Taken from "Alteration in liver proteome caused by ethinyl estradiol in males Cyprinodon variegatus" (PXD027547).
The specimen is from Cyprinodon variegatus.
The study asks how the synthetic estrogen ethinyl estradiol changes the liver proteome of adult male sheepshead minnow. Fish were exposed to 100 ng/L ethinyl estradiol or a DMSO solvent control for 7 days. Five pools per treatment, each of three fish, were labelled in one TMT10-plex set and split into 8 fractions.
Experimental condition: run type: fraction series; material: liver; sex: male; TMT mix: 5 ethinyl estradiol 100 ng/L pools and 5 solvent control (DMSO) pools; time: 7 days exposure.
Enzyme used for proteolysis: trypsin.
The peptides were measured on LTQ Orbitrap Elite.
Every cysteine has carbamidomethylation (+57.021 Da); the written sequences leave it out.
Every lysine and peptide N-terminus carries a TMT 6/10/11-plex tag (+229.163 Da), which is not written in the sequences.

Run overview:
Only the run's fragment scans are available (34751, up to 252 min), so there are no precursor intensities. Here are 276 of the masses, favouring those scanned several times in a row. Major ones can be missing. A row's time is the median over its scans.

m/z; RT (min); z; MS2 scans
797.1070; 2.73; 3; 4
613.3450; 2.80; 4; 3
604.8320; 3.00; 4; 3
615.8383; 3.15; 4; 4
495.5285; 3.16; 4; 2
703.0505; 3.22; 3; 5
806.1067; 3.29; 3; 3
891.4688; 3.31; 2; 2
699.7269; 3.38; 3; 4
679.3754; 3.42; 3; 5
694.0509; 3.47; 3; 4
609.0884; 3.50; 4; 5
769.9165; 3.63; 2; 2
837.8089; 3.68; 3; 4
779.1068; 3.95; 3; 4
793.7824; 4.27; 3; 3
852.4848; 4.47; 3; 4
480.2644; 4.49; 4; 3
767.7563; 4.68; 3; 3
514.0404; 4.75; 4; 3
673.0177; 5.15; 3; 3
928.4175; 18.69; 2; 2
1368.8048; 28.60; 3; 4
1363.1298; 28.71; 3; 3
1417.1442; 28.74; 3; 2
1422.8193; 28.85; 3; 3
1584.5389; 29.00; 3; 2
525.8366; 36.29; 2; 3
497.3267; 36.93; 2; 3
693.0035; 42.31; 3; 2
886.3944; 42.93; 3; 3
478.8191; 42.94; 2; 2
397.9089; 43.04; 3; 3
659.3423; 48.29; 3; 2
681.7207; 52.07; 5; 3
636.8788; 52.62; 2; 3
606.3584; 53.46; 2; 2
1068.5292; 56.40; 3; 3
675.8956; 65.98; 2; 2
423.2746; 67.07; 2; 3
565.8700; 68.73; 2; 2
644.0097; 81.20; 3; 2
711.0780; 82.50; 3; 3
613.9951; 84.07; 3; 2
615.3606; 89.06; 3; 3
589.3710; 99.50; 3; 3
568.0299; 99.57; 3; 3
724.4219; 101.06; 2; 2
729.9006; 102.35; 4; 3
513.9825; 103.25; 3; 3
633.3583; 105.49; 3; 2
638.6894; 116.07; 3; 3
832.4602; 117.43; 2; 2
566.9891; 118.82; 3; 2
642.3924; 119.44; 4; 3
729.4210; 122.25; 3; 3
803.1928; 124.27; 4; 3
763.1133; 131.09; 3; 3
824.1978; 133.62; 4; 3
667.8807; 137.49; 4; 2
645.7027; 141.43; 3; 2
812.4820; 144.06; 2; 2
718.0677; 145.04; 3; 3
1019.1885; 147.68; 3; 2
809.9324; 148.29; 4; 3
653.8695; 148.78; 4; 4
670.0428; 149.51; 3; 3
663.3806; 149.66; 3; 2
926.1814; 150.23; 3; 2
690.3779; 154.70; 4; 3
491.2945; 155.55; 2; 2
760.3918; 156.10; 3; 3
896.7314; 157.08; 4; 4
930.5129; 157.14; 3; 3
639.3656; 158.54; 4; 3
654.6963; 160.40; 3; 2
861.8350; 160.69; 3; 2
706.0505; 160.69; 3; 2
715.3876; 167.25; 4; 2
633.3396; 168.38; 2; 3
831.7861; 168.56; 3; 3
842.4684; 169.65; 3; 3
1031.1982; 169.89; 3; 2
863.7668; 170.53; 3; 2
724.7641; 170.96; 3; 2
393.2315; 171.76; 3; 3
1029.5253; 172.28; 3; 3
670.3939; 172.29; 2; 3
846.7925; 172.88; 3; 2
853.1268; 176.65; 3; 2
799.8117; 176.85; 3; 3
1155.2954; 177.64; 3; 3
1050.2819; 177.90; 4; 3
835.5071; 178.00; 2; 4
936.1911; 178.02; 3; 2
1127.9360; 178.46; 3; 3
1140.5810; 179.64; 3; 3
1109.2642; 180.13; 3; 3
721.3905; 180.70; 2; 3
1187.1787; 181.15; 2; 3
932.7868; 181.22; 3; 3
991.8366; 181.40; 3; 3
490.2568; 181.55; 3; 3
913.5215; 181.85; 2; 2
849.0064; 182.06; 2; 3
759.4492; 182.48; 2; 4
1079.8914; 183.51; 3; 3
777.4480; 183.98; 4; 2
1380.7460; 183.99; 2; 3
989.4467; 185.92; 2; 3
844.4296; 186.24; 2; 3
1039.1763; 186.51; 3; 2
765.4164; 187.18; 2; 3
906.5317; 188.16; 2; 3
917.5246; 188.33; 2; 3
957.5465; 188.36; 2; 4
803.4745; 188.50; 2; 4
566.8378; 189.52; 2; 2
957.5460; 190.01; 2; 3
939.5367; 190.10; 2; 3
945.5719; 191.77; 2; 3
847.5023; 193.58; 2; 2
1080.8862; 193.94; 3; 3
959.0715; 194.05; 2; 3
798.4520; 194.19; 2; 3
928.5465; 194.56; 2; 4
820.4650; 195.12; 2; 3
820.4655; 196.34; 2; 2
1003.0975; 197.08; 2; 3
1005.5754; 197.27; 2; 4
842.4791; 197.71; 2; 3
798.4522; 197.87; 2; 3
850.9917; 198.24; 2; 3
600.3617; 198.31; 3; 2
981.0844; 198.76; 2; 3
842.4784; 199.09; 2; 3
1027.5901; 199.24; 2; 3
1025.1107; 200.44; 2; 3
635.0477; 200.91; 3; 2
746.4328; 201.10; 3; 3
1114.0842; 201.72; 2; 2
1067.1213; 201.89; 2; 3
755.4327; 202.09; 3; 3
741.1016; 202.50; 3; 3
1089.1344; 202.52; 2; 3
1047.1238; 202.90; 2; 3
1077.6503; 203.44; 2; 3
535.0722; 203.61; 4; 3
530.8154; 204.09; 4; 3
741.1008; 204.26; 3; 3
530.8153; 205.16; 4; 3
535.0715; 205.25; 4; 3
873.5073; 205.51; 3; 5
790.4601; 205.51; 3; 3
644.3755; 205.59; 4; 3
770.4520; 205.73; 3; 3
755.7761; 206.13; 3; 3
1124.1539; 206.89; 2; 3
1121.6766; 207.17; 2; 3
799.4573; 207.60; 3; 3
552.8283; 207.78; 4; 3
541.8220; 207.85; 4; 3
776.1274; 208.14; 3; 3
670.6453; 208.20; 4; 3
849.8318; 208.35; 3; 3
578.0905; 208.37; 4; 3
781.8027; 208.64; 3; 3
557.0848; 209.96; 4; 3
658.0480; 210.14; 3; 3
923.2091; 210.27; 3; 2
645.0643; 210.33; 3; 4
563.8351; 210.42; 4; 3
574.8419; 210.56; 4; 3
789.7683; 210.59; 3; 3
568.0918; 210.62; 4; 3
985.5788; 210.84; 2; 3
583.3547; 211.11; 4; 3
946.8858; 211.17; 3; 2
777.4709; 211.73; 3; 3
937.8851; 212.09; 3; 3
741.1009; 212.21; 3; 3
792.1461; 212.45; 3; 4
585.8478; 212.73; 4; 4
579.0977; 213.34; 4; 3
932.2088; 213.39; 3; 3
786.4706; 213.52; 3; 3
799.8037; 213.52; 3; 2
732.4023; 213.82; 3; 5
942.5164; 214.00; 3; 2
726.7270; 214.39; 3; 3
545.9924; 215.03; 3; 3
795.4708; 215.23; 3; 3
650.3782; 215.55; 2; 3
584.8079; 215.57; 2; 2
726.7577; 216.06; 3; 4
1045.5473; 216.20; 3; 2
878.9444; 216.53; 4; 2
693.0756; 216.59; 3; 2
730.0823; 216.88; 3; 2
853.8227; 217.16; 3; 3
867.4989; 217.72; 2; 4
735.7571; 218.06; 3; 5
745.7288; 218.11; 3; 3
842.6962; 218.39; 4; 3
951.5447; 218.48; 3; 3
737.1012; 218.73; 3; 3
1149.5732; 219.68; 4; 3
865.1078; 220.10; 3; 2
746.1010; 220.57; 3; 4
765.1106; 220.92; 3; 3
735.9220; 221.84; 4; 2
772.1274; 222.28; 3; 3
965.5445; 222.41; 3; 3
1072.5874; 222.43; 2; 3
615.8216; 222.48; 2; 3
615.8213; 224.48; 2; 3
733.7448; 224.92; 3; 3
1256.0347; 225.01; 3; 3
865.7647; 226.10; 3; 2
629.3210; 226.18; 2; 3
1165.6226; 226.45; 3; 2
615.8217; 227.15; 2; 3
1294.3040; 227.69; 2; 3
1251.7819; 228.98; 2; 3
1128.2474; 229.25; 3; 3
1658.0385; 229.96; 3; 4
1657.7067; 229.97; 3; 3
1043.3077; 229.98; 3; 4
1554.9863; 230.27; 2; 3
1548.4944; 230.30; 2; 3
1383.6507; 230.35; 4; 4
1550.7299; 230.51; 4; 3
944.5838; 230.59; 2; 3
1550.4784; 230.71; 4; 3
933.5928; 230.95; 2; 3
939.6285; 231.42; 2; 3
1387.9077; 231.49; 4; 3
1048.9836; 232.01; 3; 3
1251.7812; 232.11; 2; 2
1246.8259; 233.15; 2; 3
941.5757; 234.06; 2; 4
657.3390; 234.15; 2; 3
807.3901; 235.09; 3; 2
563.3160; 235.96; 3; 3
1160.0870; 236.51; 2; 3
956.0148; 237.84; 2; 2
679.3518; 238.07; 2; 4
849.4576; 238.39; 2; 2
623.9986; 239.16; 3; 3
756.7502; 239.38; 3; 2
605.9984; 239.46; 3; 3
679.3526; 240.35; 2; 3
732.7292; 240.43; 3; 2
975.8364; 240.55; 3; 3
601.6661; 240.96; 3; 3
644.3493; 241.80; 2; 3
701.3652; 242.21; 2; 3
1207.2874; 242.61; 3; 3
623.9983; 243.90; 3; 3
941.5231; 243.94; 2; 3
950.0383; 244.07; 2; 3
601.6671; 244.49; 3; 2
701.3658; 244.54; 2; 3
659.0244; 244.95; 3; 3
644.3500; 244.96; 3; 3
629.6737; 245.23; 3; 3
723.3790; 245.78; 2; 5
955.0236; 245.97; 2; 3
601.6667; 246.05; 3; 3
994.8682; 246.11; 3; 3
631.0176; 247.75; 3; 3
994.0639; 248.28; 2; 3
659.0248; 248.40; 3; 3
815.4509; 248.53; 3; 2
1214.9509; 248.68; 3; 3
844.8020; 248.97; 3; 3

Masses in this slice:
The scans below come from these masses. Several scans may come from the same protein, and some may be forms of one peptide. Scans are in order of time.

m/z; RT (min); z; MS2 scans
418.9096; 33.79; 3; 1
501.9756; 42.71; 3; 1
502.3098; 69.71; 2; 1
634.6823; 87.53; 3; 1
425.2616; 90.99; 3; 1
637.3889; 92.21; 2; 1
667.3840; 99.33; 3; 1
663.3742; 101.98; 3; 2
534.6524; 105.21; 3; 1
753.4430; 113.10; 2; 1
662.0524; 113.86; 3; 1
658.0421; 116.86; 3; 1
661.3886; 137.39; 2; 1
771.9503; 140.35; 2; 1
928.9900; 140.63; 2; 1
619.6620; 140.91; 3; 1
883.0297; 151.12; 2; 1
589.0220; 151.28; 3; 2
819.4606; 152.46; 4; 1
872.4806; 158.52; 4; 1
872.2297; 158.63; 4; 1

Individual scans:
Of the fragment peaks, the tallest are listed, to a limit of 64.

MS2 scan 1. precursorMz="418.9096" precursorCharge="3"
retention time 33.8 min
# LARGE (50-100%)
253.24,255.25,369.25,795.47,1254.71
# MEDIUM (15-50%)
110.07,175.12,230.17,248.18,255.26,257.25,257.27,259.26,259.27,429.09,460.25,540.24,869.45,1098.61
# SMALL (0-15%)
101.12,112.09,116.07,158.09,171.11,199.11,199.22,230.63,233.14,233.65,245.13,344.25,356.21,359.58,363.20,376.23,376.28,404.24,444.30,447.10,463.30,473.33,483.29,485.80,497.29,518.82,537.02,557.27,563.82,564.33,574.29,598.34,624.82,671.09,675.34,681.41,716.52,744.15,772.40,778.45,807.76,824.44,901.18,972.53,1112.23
Candidate sequences:
- RPPTNPTSR: 0.99
Protein: Microtubule-associated protein (A0A3Q2FJ64)
Fragment assignments:
175.12	y1
363.20	y3
460.25	y4
230.63	y4(2+)
574.29	y5
675.34	y6
772.40	y7
869.45	y8
795.47	b5
497.29	b7(2+)
158.09	y1-NH3
245.13	y2-NH3
557.27	y5-NH3
233.65	b2-NH3(2+)
778.45	b5-NH3
1254.71	prec
112.09	immonium R-NH3
230.17	tag ion

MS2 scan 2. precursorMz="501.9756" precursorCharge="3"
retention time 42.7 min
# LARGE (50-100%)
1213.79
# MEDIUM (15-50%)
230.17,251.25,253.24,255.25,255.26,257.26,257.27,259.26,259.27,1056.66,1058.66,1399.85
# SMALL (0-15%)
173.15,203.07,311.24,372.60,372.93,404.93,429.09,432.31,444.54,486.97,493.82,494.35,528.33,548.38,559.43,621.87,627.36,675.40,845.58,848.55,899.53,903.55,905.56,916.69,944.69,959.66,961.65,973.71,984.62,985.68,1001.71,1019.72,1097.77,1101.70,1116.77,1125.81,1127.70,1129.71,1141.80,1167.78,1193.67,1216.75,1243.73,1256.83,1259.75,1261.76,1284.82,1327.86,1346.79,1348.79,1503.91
Candidate sequences:
- KKGPN(+0.98)ANS: 0.75
- KKGPNAN(+0.98)S: 0.10
Protein: FAU ubiquitin like and ribosomal protein S30 fusion a (A0A3Q2EA37)
Fragment assignments, assuming the first:
944.69	b2
1001.71	b3
1213.79	b5
1284.82	b6
203.07	y2-NH3
559.43	a1
916.69	a2
973.71	a3
1256.83	a6
1503.91	prec
627.36	KGPN(+0.98) internal
230.17	tag ion

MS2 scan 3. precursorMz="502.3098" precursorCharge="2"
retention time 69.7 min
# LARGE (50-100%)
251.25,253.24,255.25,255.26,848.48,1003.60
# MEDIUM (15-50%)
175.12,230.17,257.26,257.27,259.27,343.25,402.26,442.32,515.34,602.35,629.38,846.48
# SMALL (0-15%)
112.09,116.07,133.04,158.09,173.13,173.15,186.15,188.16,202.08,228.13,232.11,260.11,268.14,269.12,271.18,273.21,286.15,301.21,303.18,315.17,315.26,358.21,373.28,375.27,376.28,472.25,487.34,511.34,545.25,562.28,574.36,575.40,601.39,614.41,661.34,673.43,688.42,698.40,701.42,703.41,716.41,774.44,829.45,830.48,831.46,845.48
Candidate sequences:
- ATLNSLR: 0.99
Protein: Large ribosomal subunit protein eL28 (A0A3Q2DKE8)
Fragment assignments:
175.12	y1
703.41	y6
301.21	b1
402.26	b2
515.34	b3
629.38	b4
716.41	b5
158.09	y1-NH3
271.18	y2-NH3
358.21	y3-NH3
472.25	y4-NH3
698.40	b5-H2O
273.21	a1
487.34	a3
601.39	a4
688.42	a5
112.09	immonium R-NH3
230.17	tag ion

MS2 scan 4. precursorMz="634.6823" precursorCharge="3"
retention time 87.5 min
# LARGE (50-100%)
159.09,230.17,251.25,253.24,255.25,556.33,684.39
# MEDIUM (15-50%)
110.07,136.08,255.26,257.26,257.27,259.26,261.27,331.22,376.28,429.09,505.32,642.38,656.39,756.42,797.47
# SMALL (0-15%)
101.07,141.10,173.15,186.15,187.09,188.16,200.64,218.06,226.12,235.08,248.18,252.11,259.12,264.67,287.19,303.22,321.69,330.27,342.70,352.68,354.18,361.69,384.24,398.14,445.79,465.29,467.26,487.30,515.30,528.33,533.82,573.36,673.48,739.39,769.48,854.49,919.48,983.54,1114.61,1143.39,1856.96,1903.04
Candidate sequences:
- TPQQLWYNHEK: 0.99
Protein: Upstream binding transcription factor (A0A3Q2E9Q4)
Fragment assignments:
376.28	y1
505.32	y2
642.38	y3
321.69	y3(2+)
756.42	y4
919.48	y5
331.22	b1
556.33	b3
684.39	b4
797.47	b5
487.30	y2-H2O
739.39	y4-NH3
303.22	a1
528.33	a3
656.39	a4
769.48	a5
226.12	PQ internal
252.11	NH internal
354.18	PQQ internal
467.26	PQQL internal
101.07	immonium Q
110.07	immonium H
136.08	immonium Y
159.09	immonium W
230.17	tag ion

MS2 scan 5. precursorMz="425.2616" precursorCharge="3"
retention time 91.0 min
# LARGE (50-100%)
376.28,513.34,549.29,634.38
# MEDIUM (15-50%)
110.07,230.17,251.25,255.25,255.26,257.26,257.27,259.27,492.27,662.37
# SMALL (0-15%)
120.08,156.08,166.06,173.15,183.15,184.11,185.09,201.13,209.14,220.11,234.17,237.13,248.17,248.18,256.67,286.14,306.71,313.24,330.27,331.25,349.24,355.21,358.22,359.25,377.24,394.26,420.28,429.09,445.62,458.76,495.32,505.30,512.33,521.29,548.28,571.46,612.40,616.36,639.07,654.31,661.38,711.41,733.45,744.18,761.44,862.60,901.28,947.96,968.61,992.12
Candidate sequences:
- FN(+0.98)GLVHK: 0.99
Protein: Large ribosomal subunit protein eL28 (A0A3Q2DKE8)
Fragment assignments:
376.28	y1
513.34	y2
612.40	y3
306.71	y3(2+)
377.24	b1
492.27	b2
549.29	b3
662.37	b4
761.44	b5
359.25	y1-NH3
495.32	y2-H2O
349.24	a1
521.29	a3
634.38	a4
733.45	a5
209.14	VH-CO internal
237.13	VH internal
286.14	N(+0.98)GL internal
110.07	immonium H
120.08	immonium F
230.17	tag ion

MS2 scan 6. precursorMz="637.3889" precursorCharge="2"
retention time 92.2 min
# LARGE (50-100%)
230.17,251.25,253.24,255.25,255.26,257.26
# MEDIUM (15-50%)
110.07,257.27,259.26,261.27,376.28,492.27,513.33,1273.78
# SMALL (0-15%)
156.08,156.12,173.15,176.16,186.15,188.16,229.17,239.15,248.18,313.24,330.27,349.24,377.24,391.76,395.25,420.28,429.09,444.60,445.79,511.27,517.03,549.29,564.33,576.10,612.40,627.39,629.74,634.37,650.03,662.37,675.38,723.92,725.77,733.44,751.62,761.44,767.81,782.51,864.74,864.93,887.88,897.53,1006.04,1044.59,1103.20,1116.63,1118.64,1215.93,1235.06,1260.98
Same neutral mass as scan 5, in a different charge state. The peaks in common include scan 5's b1, b2, b3, b4, b5, y1, y2 and y3.
Candidate sequences:
- FN(+0.98)GLVHK: 0.99
Protein: Large ribosomal subunit protein eL28 (A0A3Q2DKE8)
Fragment assignments:
376.28	y1
513.33	y2
612.40	y3
782.51	y5
391.76	y5(2+)
897.53	y6
377.24	b1
492.27	b2
549.29	b3
662.37	b4
761.44	b5
349.24	a1
634.37	a4
733.44	a5
110.07	immonium H
230.17	tag ion

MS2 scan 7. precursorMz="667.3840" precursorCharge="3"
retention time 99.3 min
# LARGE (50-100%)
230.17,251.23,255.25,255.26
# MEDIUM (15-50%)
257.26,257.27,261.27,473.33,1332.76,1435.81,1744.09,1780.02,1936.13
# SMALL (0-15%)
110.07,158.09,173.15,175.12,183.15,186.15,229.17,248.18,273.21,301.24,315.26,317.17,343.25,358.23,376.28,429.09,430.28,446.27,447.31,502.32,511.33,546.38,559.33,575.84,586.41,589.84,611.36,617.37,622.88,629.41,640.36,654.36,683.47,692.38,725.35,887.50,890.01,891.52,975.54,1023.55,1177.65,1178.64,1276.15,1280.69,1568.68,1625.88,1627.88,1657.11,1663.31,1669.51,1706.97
Candidate sequences:
- LSFDKEEM(+15.99)VAK: 0.90
Protein: Transaldolase (A0A3Q2DC91)
Fragment assignments:
376.28	y1
447.31	y2
546.38	y3
343.25	b1
430.28	b2
692.38	b4
589.84	b6(2+)
654.36	b7(2+)
629.41	y4-CH4SO
887.50	y6-CH4SO
315.26	a1
230.17	tag ion

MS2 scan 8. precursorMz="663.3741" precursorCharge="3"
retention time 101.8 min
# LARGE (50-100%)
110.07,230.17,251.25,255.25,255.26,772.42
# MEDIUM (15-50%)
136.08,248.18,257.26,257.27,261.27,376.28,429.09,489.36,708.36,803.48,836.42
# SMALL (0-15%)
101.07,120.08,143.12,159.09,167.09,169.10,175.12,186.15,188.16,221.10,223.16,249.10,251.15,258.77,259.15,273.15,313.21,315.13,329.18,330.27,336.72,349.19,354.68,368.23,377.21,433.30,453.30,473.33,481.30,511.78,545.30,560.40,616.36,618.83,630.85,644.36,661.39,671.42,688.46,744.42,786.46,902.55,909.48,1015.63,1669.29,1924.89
Candidate sequences:
- M(+15.99)PAYQHLVDQAIK: 0.99
Protein: Transaldolase (A0A3Q2DC91)
Fragment assignments:
376.28	y1
489.36	y2
560.40	y3
688.46	y4
803.48	y5
902.55	y6
1015.63	y7
377.21	b1
545.30	b3
708.36	b4
836.42	b5
671.42	y4-NH3
786.46	y5-NH3
481.30	b3-CH4SO
644.36	b4-CH4SO
772.42	b5-CH4SO
909.48	b6-CH4SO
315.13	DQA internal
101.07	immonium Q
110.07	immonium H
136.08	immonium Y
230.17	tag ion

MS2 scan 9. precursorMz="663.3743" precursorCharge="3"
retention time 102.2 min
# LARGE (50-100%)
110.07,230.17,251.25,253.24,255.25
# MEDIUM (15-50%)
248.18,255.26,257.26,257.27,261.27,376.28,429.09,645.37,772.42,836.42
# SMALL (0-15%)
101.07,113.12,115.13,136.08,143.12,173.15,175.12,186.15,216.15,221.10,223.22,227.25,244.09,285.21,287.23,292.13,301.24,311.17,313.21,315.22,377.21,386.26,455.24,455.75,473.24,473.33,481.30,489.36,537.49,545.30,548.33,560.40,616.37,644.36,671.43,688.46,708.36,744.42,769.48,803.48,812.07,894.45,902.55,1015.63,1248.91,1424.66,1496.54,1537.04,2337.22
The same precursor as scan 8 and at about the same time. Recurring here: that scan's b5, y1, y2, y3, y4, y5, y6 and y7.
Candidate sequences:
- M(+15.99)PAYQHLVDQAIK: 0.99
Protein: Transaldolase (A0A3Q2DC91)
Fragment assignments:
376.28	y1
489.36	y2
560.40	y3
688.46	y4
803.48	y5
902.55	y6
1015.63	y7
377.21	b1
545.30	b3
708.36	b4
836.42	b5
671.43	y4-NH3
481.30	b3-CH4SO
644.36	b4-CH4SO
772.42	b5-CH4SO
101.07	immonium Q
110.07	immonium H
136.08	immonium Y
230.17	tag ion

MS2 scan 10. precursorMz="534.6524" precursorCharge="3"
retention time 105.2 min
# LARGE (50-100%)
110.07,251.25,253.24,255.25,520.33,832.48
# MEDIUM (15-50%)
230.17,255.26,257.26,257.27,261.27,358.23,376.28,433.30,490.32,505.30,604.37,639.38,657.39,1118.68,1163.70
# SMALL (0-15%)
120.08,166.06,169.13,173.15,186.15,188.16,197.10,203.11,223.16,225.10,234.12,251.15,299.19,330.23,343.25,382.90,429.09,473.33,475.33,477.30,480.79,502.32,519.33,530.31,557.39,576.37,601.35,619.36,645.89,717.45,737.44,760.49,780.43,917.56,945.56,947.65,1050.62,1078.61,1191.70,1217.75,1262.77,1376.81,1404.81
Candidate sequences:
- QFVLDLHSGK: 0.99
Protein: Endoplasmic reticulum protein 44 (A0A3Q2GFW5)
Fragment assignments:
376.28	y1
433.30	y2
520.33	y3
657.39	y4
358.23	b1
505.30	b2
604.37	b3
717.45	b4
832.48	b5
945.56	b6
502.32	y3-H2O
639.38	y4-H2O
330.23	a1
477.30	a2
576.37	a3
917.56	a6
197.10	HS-CO internal
223.16	LH-CO internal
225.10	HS internal
251.15	LH internal
110.07	immonium H
120.08	immonium F
230.17	tag ion

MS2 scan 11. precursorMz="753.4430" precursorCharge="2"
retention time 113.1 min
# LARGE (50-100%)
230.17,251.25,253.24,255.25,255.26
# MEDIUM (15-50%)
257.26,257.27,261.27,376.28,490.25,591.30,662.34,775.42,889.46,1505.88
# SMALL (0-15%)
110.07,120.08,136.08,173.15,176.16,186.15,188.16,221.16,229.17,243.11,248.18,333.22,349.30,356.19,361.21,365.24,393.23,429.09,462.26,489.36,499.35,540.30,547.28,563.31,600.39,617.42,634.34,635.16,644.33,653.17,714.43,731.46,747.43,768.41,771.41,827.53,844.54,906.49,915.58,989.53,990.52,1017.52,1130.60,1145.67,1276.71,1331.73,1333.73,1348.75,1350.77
Candidate sequences:
- METALNQLK: 0.99
Protein: Transaldolase (A0A3Q2DC91)
Fragment assignments:
376.28	y1
489.36	y2
617.42	y3
731.46	y4
844.54	y5
915.58	y6
1145.67	y8
361.21	b1
490.25	b2
591.30	b3
662.34	b4
775.42	b5
889.46	b6
1017.52	b7
1130.60	b8
600.39	y3-NH3
714.43	y4-NH3
644.33	b4-H2O
333.22	a1
462.26	a2
563.31	a3
634.34	a4
747.43	a5
989.53	a7
1505.88	prec
356.19	LNQ internal
230.17	tag ion

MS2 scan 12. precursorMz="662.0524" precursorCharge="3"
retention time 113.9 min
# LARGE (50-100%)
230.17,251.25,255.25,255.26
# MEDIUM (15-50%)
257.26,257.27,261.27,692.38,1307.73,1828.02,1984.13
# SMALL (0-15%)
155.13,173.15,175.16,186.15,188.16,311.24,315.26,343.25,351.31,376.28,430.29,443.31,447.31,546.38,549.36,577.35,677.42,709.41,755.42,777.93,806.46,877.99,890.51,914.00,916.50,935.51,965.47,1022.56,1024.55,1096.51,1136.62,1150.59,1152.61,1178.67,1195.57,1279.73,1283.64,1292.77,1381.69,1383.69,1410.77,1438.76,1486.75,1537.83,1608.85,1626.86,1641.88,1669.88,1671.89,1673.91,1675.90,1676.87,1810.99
Against scan 7, this peptide measures about 15.99 Da lighter. Shared peaks include scan 7's b1, b2, b4, y1, y2 and y3.
Candidate sequences:
- LSFDKEEMVAK: 0.99
Protein: Transaldolase (A0A3Q2DC91)
Fragment assignments:
376.28	y1
447.31	y2
546.38	y3
677.42	y4
806.46	y5
935.51	y6
1292.77	y7
777.93	y9(2+)
1641.88	y10
343.25	b1
430.29	b2
577.35	b3
692.38	b4
1178.67	b6
1307.73	b7
1438.76	b8
1537.83	b9
315.26	a1
549.36	a3
1279.73	a7
1410.77	a8
1984.13	prec
230.17	tag ion

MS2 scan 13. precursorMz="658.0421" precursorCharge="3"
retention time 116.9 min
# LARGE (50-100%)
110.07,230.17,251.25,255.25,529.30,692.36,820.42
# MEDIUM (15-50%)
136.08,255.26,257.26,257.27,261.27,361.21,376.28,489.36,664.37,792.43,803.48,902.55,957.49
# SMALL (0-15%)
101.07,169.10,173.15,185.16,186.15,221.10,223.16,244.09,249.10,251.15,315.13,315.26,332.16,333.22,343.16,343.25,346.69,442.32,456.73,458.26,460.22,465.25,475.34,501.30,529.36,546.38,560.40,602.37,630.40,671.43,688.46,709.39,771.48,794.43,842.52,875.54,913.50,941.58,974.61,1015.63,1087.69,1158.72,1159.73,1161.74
Relative to scan 8, the neutral mass is about 16.00 Da lighter. The peaks in common include that scan's y1, y2, y3, y4, y5, y6 and y7. Moved by the same mass: scan 8's b1 to 361.21, b3 to 529.30, b4 to 692.36, b5 to 820.42.
Candidate sequences:
- MPAYQHLVDQAIK: 0.99
Protein: Transaldolase (A0A3Q2DC91)
Fragment assignments:
376.28	y1
489.36	y2
560.40	y3
688.46	y4
803.48	y5
902.55	y6
1015.63	y7
361.21	b1
458.26	b2
529.30	b3
692.36	b4
820.42	b5
957.49	b6
671.43	y4-NH3
333.22	a1
501.30	a3
664.37	a4
792.43	a5
169.10	PA internal
223.16	HL-CO internal
244.09	DQ internal
251.15	HL internal
315.13	DQA internal
332.16	PAY internal
343.16	VDQ internal
460.22	PAYQ internal
465.25	HLVD internal
101.07	immonium Q
110.07	immonium H
136.08	immonium Y
230.17	tag ion

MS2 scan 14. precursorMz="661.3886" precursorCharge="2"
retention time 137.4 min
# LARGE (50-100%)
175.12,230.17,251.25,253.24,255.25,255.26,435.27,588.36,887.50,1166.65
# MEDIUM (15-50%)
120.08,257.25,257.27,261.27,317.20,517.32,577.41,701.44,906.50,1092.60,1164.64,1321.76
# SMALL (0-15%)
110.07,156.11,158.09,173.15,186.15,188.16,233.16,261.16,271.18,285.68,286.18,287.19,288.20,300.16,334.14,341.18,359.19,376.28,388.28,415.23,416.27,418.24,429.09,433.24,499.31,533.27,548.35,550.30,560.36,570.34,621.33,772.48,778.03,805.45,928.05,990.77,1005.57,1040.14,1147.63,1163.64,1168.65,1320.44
Candidate sequences:
- SVTAIADFIR: 0.99
Protein: Endoplasmic reticulum protein 44 (A0A3Q2GFW5)
Fragment assignments:
175.12	y1
288.20	y2
435.27	y3
550.30	y4
621.33	y5
805.45	y7
906.50	y8
1005.57	y9
317.20	b1
416.27	b2
517.32	b3
588.36	b4
701.44	b5
772.48	b6
887.50	b7
158.09	y1-NH3
271.18	y2-NH3
418.24	y3-NH3
533.27	y4-NH3
499.31	b3-H2O
570.34	b4-H2O
388.28	a2
560.36	a4
1321.76	prec
286.18	TAI internal
300.16	IAD internal
334.14	ADF internal
120.08	immonium F
230.17	tag ion

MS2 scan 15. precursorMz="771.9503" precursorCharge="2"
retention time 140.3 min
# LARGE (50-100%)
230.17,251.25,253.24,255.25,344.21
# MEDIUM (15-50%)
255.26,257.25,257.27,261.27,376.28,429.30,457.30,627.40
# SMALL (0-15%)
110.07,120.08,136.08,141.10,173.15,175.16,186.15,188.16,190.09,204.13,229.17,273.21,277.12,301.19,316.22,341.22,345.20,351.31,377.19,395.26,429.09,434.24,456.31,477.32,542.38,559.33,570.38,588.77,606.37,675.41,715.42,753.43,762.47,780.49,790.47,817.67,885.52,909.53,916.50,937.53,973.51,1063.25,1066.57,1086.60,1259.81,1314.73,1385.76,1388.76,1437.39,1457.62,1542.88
Candidate sequences:
- NIIGYFETK: 0.99
Protein: Endoplasmic reticulum protein 44 (A0A3Q2GFW5)
Fragment assignments:
376.28	y1
477.32	y2
606.37	y3
753.43	y4
916.50	y5
973.51	y6
1086.60	y7
344.21	b1
457.30	b2
570.38	b3
627.40	b4
790.47	b5
937.53	b6
1066.57	b7
316.22	a1
429.30	a2
542.38	a3
762.47	a5
1542.88	prec
120.08	immonium F
136.08	immonium Y
230.17	tag ion

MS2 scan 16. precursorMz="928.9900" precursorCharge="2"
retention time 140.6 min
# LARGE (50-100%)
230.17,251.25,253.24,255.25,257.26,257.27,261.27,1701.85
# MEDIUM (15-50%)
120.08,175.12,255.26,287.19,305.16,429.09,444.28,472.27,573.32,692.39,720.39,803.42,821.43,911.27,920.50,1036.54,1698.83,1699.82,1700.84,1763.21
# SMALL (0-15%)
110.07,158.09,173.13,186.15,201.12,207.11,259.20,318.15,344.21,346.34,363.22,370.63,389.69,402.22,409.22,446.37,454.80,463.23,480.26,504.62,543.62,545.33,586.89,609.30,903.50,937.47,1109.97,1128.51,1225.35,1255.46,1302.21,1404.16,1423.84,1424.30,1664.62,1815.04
Candidate sequences:
- GGQTFTVQSLEASFR: 0.99
Protein: Translocon-associated protein subunit alpha (A0A3Q2CJN0)
Fragment assignments:
175.12	y1
409.22	y3
480.26	y4
609.30	y5
937.47	y8
1036.54	y9
287.19	b1
344.21	b2
472.27	b3
573.32	b4
720.39	b5
821.43	b6
920.50	b7
158.09	y1-NH3
305.16	y2-NH3
463.23	y4-NH3
803.42	b6-H2O
259.20	a1
444.28	a3
545.33	a4
692.39	a5
120.08	immonium F
230.17	tag ion

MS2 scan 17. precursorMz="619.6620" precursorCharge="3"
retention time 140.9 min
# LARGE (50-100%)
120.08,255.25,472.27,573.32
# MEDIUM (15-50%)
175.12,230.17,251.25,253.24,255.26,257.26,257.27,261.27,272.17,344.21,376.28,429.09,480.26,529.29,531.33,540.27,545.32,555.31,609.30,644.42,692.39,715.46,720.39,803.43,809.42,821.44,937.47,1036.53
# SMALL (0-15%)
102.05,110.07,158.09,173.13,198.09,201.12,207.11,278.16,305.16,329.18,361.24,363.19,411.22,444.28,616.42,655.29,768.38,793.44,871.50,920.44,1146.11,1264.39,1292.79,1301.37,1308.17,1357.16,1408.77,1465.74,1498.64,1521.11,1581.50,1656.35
The same neutral mass as scan 16, at another charge and at about the same time. Recurring here: that scan's b4, b5, b6, y1, y4, y5, y8 and y9.
Candidate sequences:
- GGQTFTVQSLEASFR: 0.99
Protein: Translocon-associated protein subunit alpha (A0A3Q2CJN0)
Fragment assignments:
175.12	y1
480.26	y4
609.30	y5
809.42	y7
937.47	y8
1036.53	y9
344.21	b2
472.27	b3
573.32	b4
720.39	b5
821.44	b6
158.09	y1-NH3
305.16	y2-NH3
920.44	y8-NH3
555.31	b4-H2O
803.43	b6-H2O
444.28	a3
545.32	a4
692.39	a5
793.44	a6
173.13	TV-CO internal
201.12	TV internal
329.18	TVQ internal
102.05	immonium E
120.08	immonium F
230.17	tag ion

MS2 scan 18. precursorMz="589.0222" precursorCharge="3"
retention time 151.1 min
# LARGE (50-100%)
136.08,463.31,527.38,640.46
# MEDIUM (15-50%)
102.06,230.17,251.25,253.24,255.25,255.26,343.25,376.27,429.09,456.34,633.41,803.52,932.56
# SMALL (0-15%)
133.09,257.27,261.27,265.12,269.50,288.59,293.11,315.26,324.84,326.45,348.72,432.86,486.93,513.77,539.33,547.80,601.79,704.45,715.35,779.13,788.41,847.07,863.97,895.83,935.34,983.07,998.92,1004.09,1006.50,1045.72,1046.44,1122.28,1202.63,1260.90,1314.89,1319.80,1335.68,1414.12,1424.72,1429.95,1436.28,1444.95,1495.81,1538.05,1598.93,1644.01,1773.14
Candidate sequences:
- LIALYEEAGISK: 0.99
Protein: Transaldolase (A0A3Q2DC91)
Fragment assignments:
376.27	y1
463.31	y2
633.41	y4
704.45	y5
343.25	b1
456.34	b2
527.38	b3
640.46	b4
803.52	b5
932.56	b6
315.26	a1
265.12	YE-CO internal
293.11	YE internal
102.06	immonium E
136.08	immonium Y
230.17	tag ion

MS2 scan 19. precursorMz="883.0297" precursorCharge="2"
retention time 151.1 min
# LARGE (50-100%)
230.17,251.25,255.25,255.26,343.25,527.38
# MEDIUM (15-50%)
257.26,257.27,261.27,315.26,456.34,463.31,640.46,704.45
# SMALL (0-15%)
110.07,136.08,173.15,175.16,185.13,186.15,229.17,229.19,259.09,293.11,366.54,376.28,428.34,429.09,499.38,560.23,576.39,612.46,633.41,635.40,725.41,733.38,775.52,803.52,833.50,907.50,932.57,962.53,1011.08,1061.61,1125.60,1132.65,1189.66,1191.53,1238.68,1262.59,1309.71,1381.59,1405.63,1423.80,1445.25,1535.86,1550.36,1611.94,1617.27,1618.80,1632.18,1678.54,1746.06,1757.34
The same neutral mass as scan 18, at another charge and at about the same time. Shared peaks include scan 18's b3, b4, b5, b6, y1, y2, y4 and y5.
Candidate sequences:
- LIALYEEAGISK: 0.99
Protein: Transaldolase (A0A3Q2DC91)
Fragment assignments:
376.28	y1
463.31	y2
576.39	y3
633.41	y4
704.45	y5
833.50	y6
962.53	y7
1125.60	y8
1238.68	y9
1309.71	y10
343.25	b1
456.34	b2
527.38	b3
640.46	b4
803.52	b5
932.57	b6
1061.61	b7
1132.65	b8
1189.66	b9
315.26	a1
428.34	a2
499.38	a3
612.46	a4
775.52	a5
185.13	IA internal
259.09	EE internal
293.11	YE internal
136.08	immonium Y
230.17	tag ion

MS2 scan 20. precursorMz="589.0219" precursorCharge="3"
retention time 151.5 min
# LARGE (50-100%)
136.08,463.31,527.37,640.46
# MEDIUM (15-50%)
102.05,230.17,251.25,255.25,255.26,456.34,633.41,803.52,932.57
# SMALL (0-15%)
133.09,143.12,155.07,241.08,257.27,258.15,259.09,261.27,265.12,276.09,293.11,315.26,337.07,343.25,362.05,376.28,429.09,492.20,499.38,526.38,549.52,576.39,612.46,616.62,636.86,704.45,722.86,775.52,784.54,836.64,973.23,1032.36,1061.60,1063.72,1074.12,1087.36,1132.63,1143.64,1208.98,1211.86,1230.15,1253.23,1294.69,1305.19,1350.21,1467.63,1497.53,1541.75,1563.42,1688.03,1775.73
The same precursor as scan 18 and at about the same time. The peaks in common include that scan's b3, b4, b5, b6, y1, y2, y4 and y5.
Candidate sequences:
- LIALYEEAGISK: 0.99
Protein: Transaldolase (A0A3Q2DC91)
Fragment assignments:
376.28	y1
463.31	y2
576.39	y3
633.41	y4
704.45	y5
343.25	b1
456.34	b2
527.37	b3
640.46	b4
803.52	b5
932.57	b6
1132.63	b8
315.26	a1
499.38	a3
612.46	a4
775.52	a5
241.08	EE-H2O internal
258.15	GIS internal
259.09	EE internal
265.12	YE-CO internal
293.11	YE internal
102.05	immonium E
136.08	immonium Y
230.17	tag ion

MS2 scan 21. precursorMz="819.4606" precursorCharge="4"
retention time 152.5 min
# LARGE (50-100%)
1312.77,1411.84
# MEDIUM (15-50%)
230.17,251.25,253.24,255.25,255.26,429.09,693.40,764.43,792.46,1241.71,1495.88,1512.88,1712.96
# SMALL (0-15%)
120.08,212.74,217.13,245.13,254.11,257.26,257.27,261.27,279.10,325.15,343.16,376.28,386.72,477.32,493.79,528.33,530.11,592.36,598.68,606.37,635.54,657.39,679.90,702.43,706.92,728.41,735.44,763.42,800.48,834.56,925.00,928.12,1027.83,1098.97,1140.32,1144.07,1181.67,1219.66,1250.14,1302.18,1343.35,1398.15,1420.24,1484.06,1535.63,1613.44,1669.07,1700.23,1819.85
Candidate sequences:
- KLPEEWAVTAEPFVPSSAIASETK: 0.99
Protein: Microtubule-associated protein (A0A3Q2FJ64)
Fragment assignments:
376.28	y1
477.32	y2
606.37	y3
693.40	y4
764.43	y5
528.33	b5(2+)
1312.77	b7
1411.84	b8
1512.88	b9
792.46	b10(2+)
1712.96	b11
217.13	PF-CO internal
245.13	PF internal
343.16	PSSA internal
120.08	immonium F
230.17	tag ion

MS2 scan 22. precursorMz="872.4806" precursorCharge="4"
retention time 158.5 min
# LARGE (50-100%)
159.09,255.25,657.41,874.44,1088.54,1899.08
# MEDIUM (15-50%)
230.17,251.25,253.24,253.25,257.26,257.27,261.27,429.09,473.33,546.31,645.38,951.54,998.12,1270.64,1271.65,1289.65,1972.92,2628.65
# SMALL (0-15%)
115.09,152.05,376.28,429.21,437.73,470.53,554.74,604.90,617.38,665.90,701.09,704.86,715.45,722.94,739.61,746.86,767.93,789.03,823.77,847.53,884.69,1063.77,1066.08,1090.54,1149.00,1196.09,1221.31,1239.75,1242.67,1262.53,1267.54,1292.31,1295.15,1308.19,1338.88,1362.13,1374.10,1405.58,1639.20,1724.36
Candidate sequences:
- GTTGVNDVDISWIPQETLNAMKPSPK picked at isotope +1: 0.90
Protein: Translocon-associated protein subunit alpha (A0A3Q2CJN0)
Fragment assignments:
376.28	y1
473.33	y2
657.41	y4
665.90	y8(2+)
1899.08	y13
546.31	b4
645.38	b5
874.44	b7
1088.54	b9
1270.64	b11-H2O
1271.65	b11-NH3
617.38	a5
159.09	immonium W
230.17	tag ion

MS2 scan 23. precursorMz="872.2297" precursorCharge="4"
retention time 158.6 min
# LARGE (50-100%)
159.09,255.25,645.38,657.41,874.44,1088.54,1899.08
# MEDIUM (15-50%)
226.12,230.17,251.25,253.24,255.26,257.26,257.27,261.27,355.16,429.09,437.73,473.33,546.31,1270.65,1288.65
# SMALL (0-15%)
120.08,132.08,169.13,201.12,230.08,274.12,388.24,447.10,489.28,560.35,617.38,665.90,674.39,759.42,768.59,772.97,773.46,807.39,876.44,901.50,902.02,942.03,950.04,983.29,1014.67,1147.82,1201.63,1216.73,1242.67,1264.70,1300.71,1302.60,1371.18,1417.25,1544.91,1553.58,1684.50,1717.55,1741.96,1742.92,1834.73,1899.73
Candidate sequences:
- GTTGVNDVDISWIPQETLNAMKPSPK: 0.99
Protein: Translocon-associated protein subunit alpha (A0A3Q2CJN0)
Fragment assignments:
473.33	y2
560.35	y3
657.41	y4
1014.67	y5
1216.73	y7
665.90	y8(2+)
1544.91	y10
772.97	y10(2+)
901.50	y12(2+)
1899.08	y13
950.04	y13(2+)
388.24	b2
489.28	b3
546.31	b4
645.38	b5
759.42	b6
874.44	b7
1088.54	b9
1201.63	b10
1288.65	b11
1270.65	b11-H2O
617.38	a5
201.12	IS internal
226.12	PQ internal
230.08	ND internal
274.12	SW internal
355.16	PQE internal
674.39	NAMK internal
159.09	immonium W
230.17	tag ion

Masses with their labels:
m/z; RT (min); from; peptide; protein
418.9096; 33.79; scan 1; RPPTNPTSR; Microtubule-associated protein (A0A3Q2FJ64)
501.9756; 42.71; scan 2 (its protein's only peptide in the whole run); KKGPN(+0.98)ANS (site uncertain); FAU ubiquitin like and ribosomal protein S30 fusion a (A0A3Q2EA37) (rests on one peptide)
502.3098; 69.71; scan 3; ATLNSLR; Large ribosomal subunit protein eL28 (A0A3Q2DKE8)
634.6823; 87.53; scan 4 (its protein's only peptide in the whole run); TPQQLWYNHEK; Upstream binding transcription factor (A0A3Q2E9Q4) (rests on one peptide)
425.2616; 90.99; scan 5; FN(+0.98)GLVHK; Large ribosomal subunit protein eL28 (A0A3Q2DKE8)
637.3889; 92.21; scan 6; FN(+0.98)GLVHK; Large ribosomal subunit protein eL28 (A0A3Q2DKE8)
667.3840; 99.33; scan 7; LSFDKEEM(+15.99)VAK; Transaldolase (A0A3Q2DC91)
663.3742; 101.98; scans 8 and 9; M(+15.99)PAYQHLVDQAIK; Transaldolase (A0A3Q2DC91)
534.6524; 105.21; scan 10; QFVLDLHSGK; Endoplasmic reticulum protein 44 (A0A3Q2GFW5)
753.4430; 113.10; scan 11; METALNQLK; Transaldolase (A0A3Q2DC91)
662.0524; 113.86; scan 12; LSFDKEEMVAK; Transaldolase (A0A3Q2DC91)
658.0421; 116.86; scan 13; MPAYQHLVDQAIK; Transaldolase (A0A3Q2DC91)
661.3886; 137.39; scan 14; SVTAIADFIR; Endoplasmic reticulum protein 44 (A0A3Q2GFW5)
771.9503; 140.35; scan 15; NIIGYFETK; Endoplasmic reticulum protein 44 (A0A3Q2GFW5)
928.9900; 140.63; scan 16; GGQTFTVQSLEASFR; Translocon-associated protein subunit alpha (A0A3Q2CJN0)
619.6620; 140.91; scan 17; GGQTFTVQSLEASFR; Translocon-associated protein subunit alpha (A0A3Q2CJN0)
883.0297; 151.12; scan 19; LIALYEEAGISK; Transaldolase (A0A3Q2DC91)
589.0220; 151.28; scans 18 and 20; LIALYEEAGISK; Transaldolase (A0A3Q2DC91)
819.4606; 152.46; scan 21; KLPEEWAVTAEPFVPSSAIASETK; Microtubule-associated protein (A0A3Q2FJ64)
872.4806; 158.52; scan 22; GTTGVNDVDISWIPQETLNAMKPSPK picked at isotope +1; Translocon-associated protein subunit alpha (A0A3Q2CJN0)
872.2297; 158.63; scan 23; GTTGVNDVDISWIPQETLNAMKPSPK; Translocon-associated protein subunit alpha (A0A3Q2CJN0)

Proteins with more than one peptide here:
- Scans 1 and 21: 2 peptides of Microtubule-associated protein (A0A3Q2FJ64). These scans cover residues 314-337 and 1163-1171 of its 1545 residues.
- Scans 3, 5 and 6: 2 peptides of Large ribosomal subunit protein eL28 (A0A3Q2DKE8). These scans cover residues 40-46 and 88-94 of its 137 residues.
- Scans 7, 8, 9, 11, 12, 13, 18, 19 and 20: 4 peptides of Transaldolase (A0A3Q2DC91). These scans cover residues 12-20, 56-68, 112-122 and 126-137 of its 375 residues.
- Scans 10, 14 and 15: 3 peptides of Endoplasmic reticulum protein 44 (A0A3Q2GFW5). These scans cover residues 129-138, 163-171 and 347-356 of its 410 residues.
- Scans 16, 17, 22 and 23: 2 peptides of Translocon-associated protein subunit alpha (A0A3Q2CJN0). These scans cover residues 110-124 and 243-268 of its 283 residues.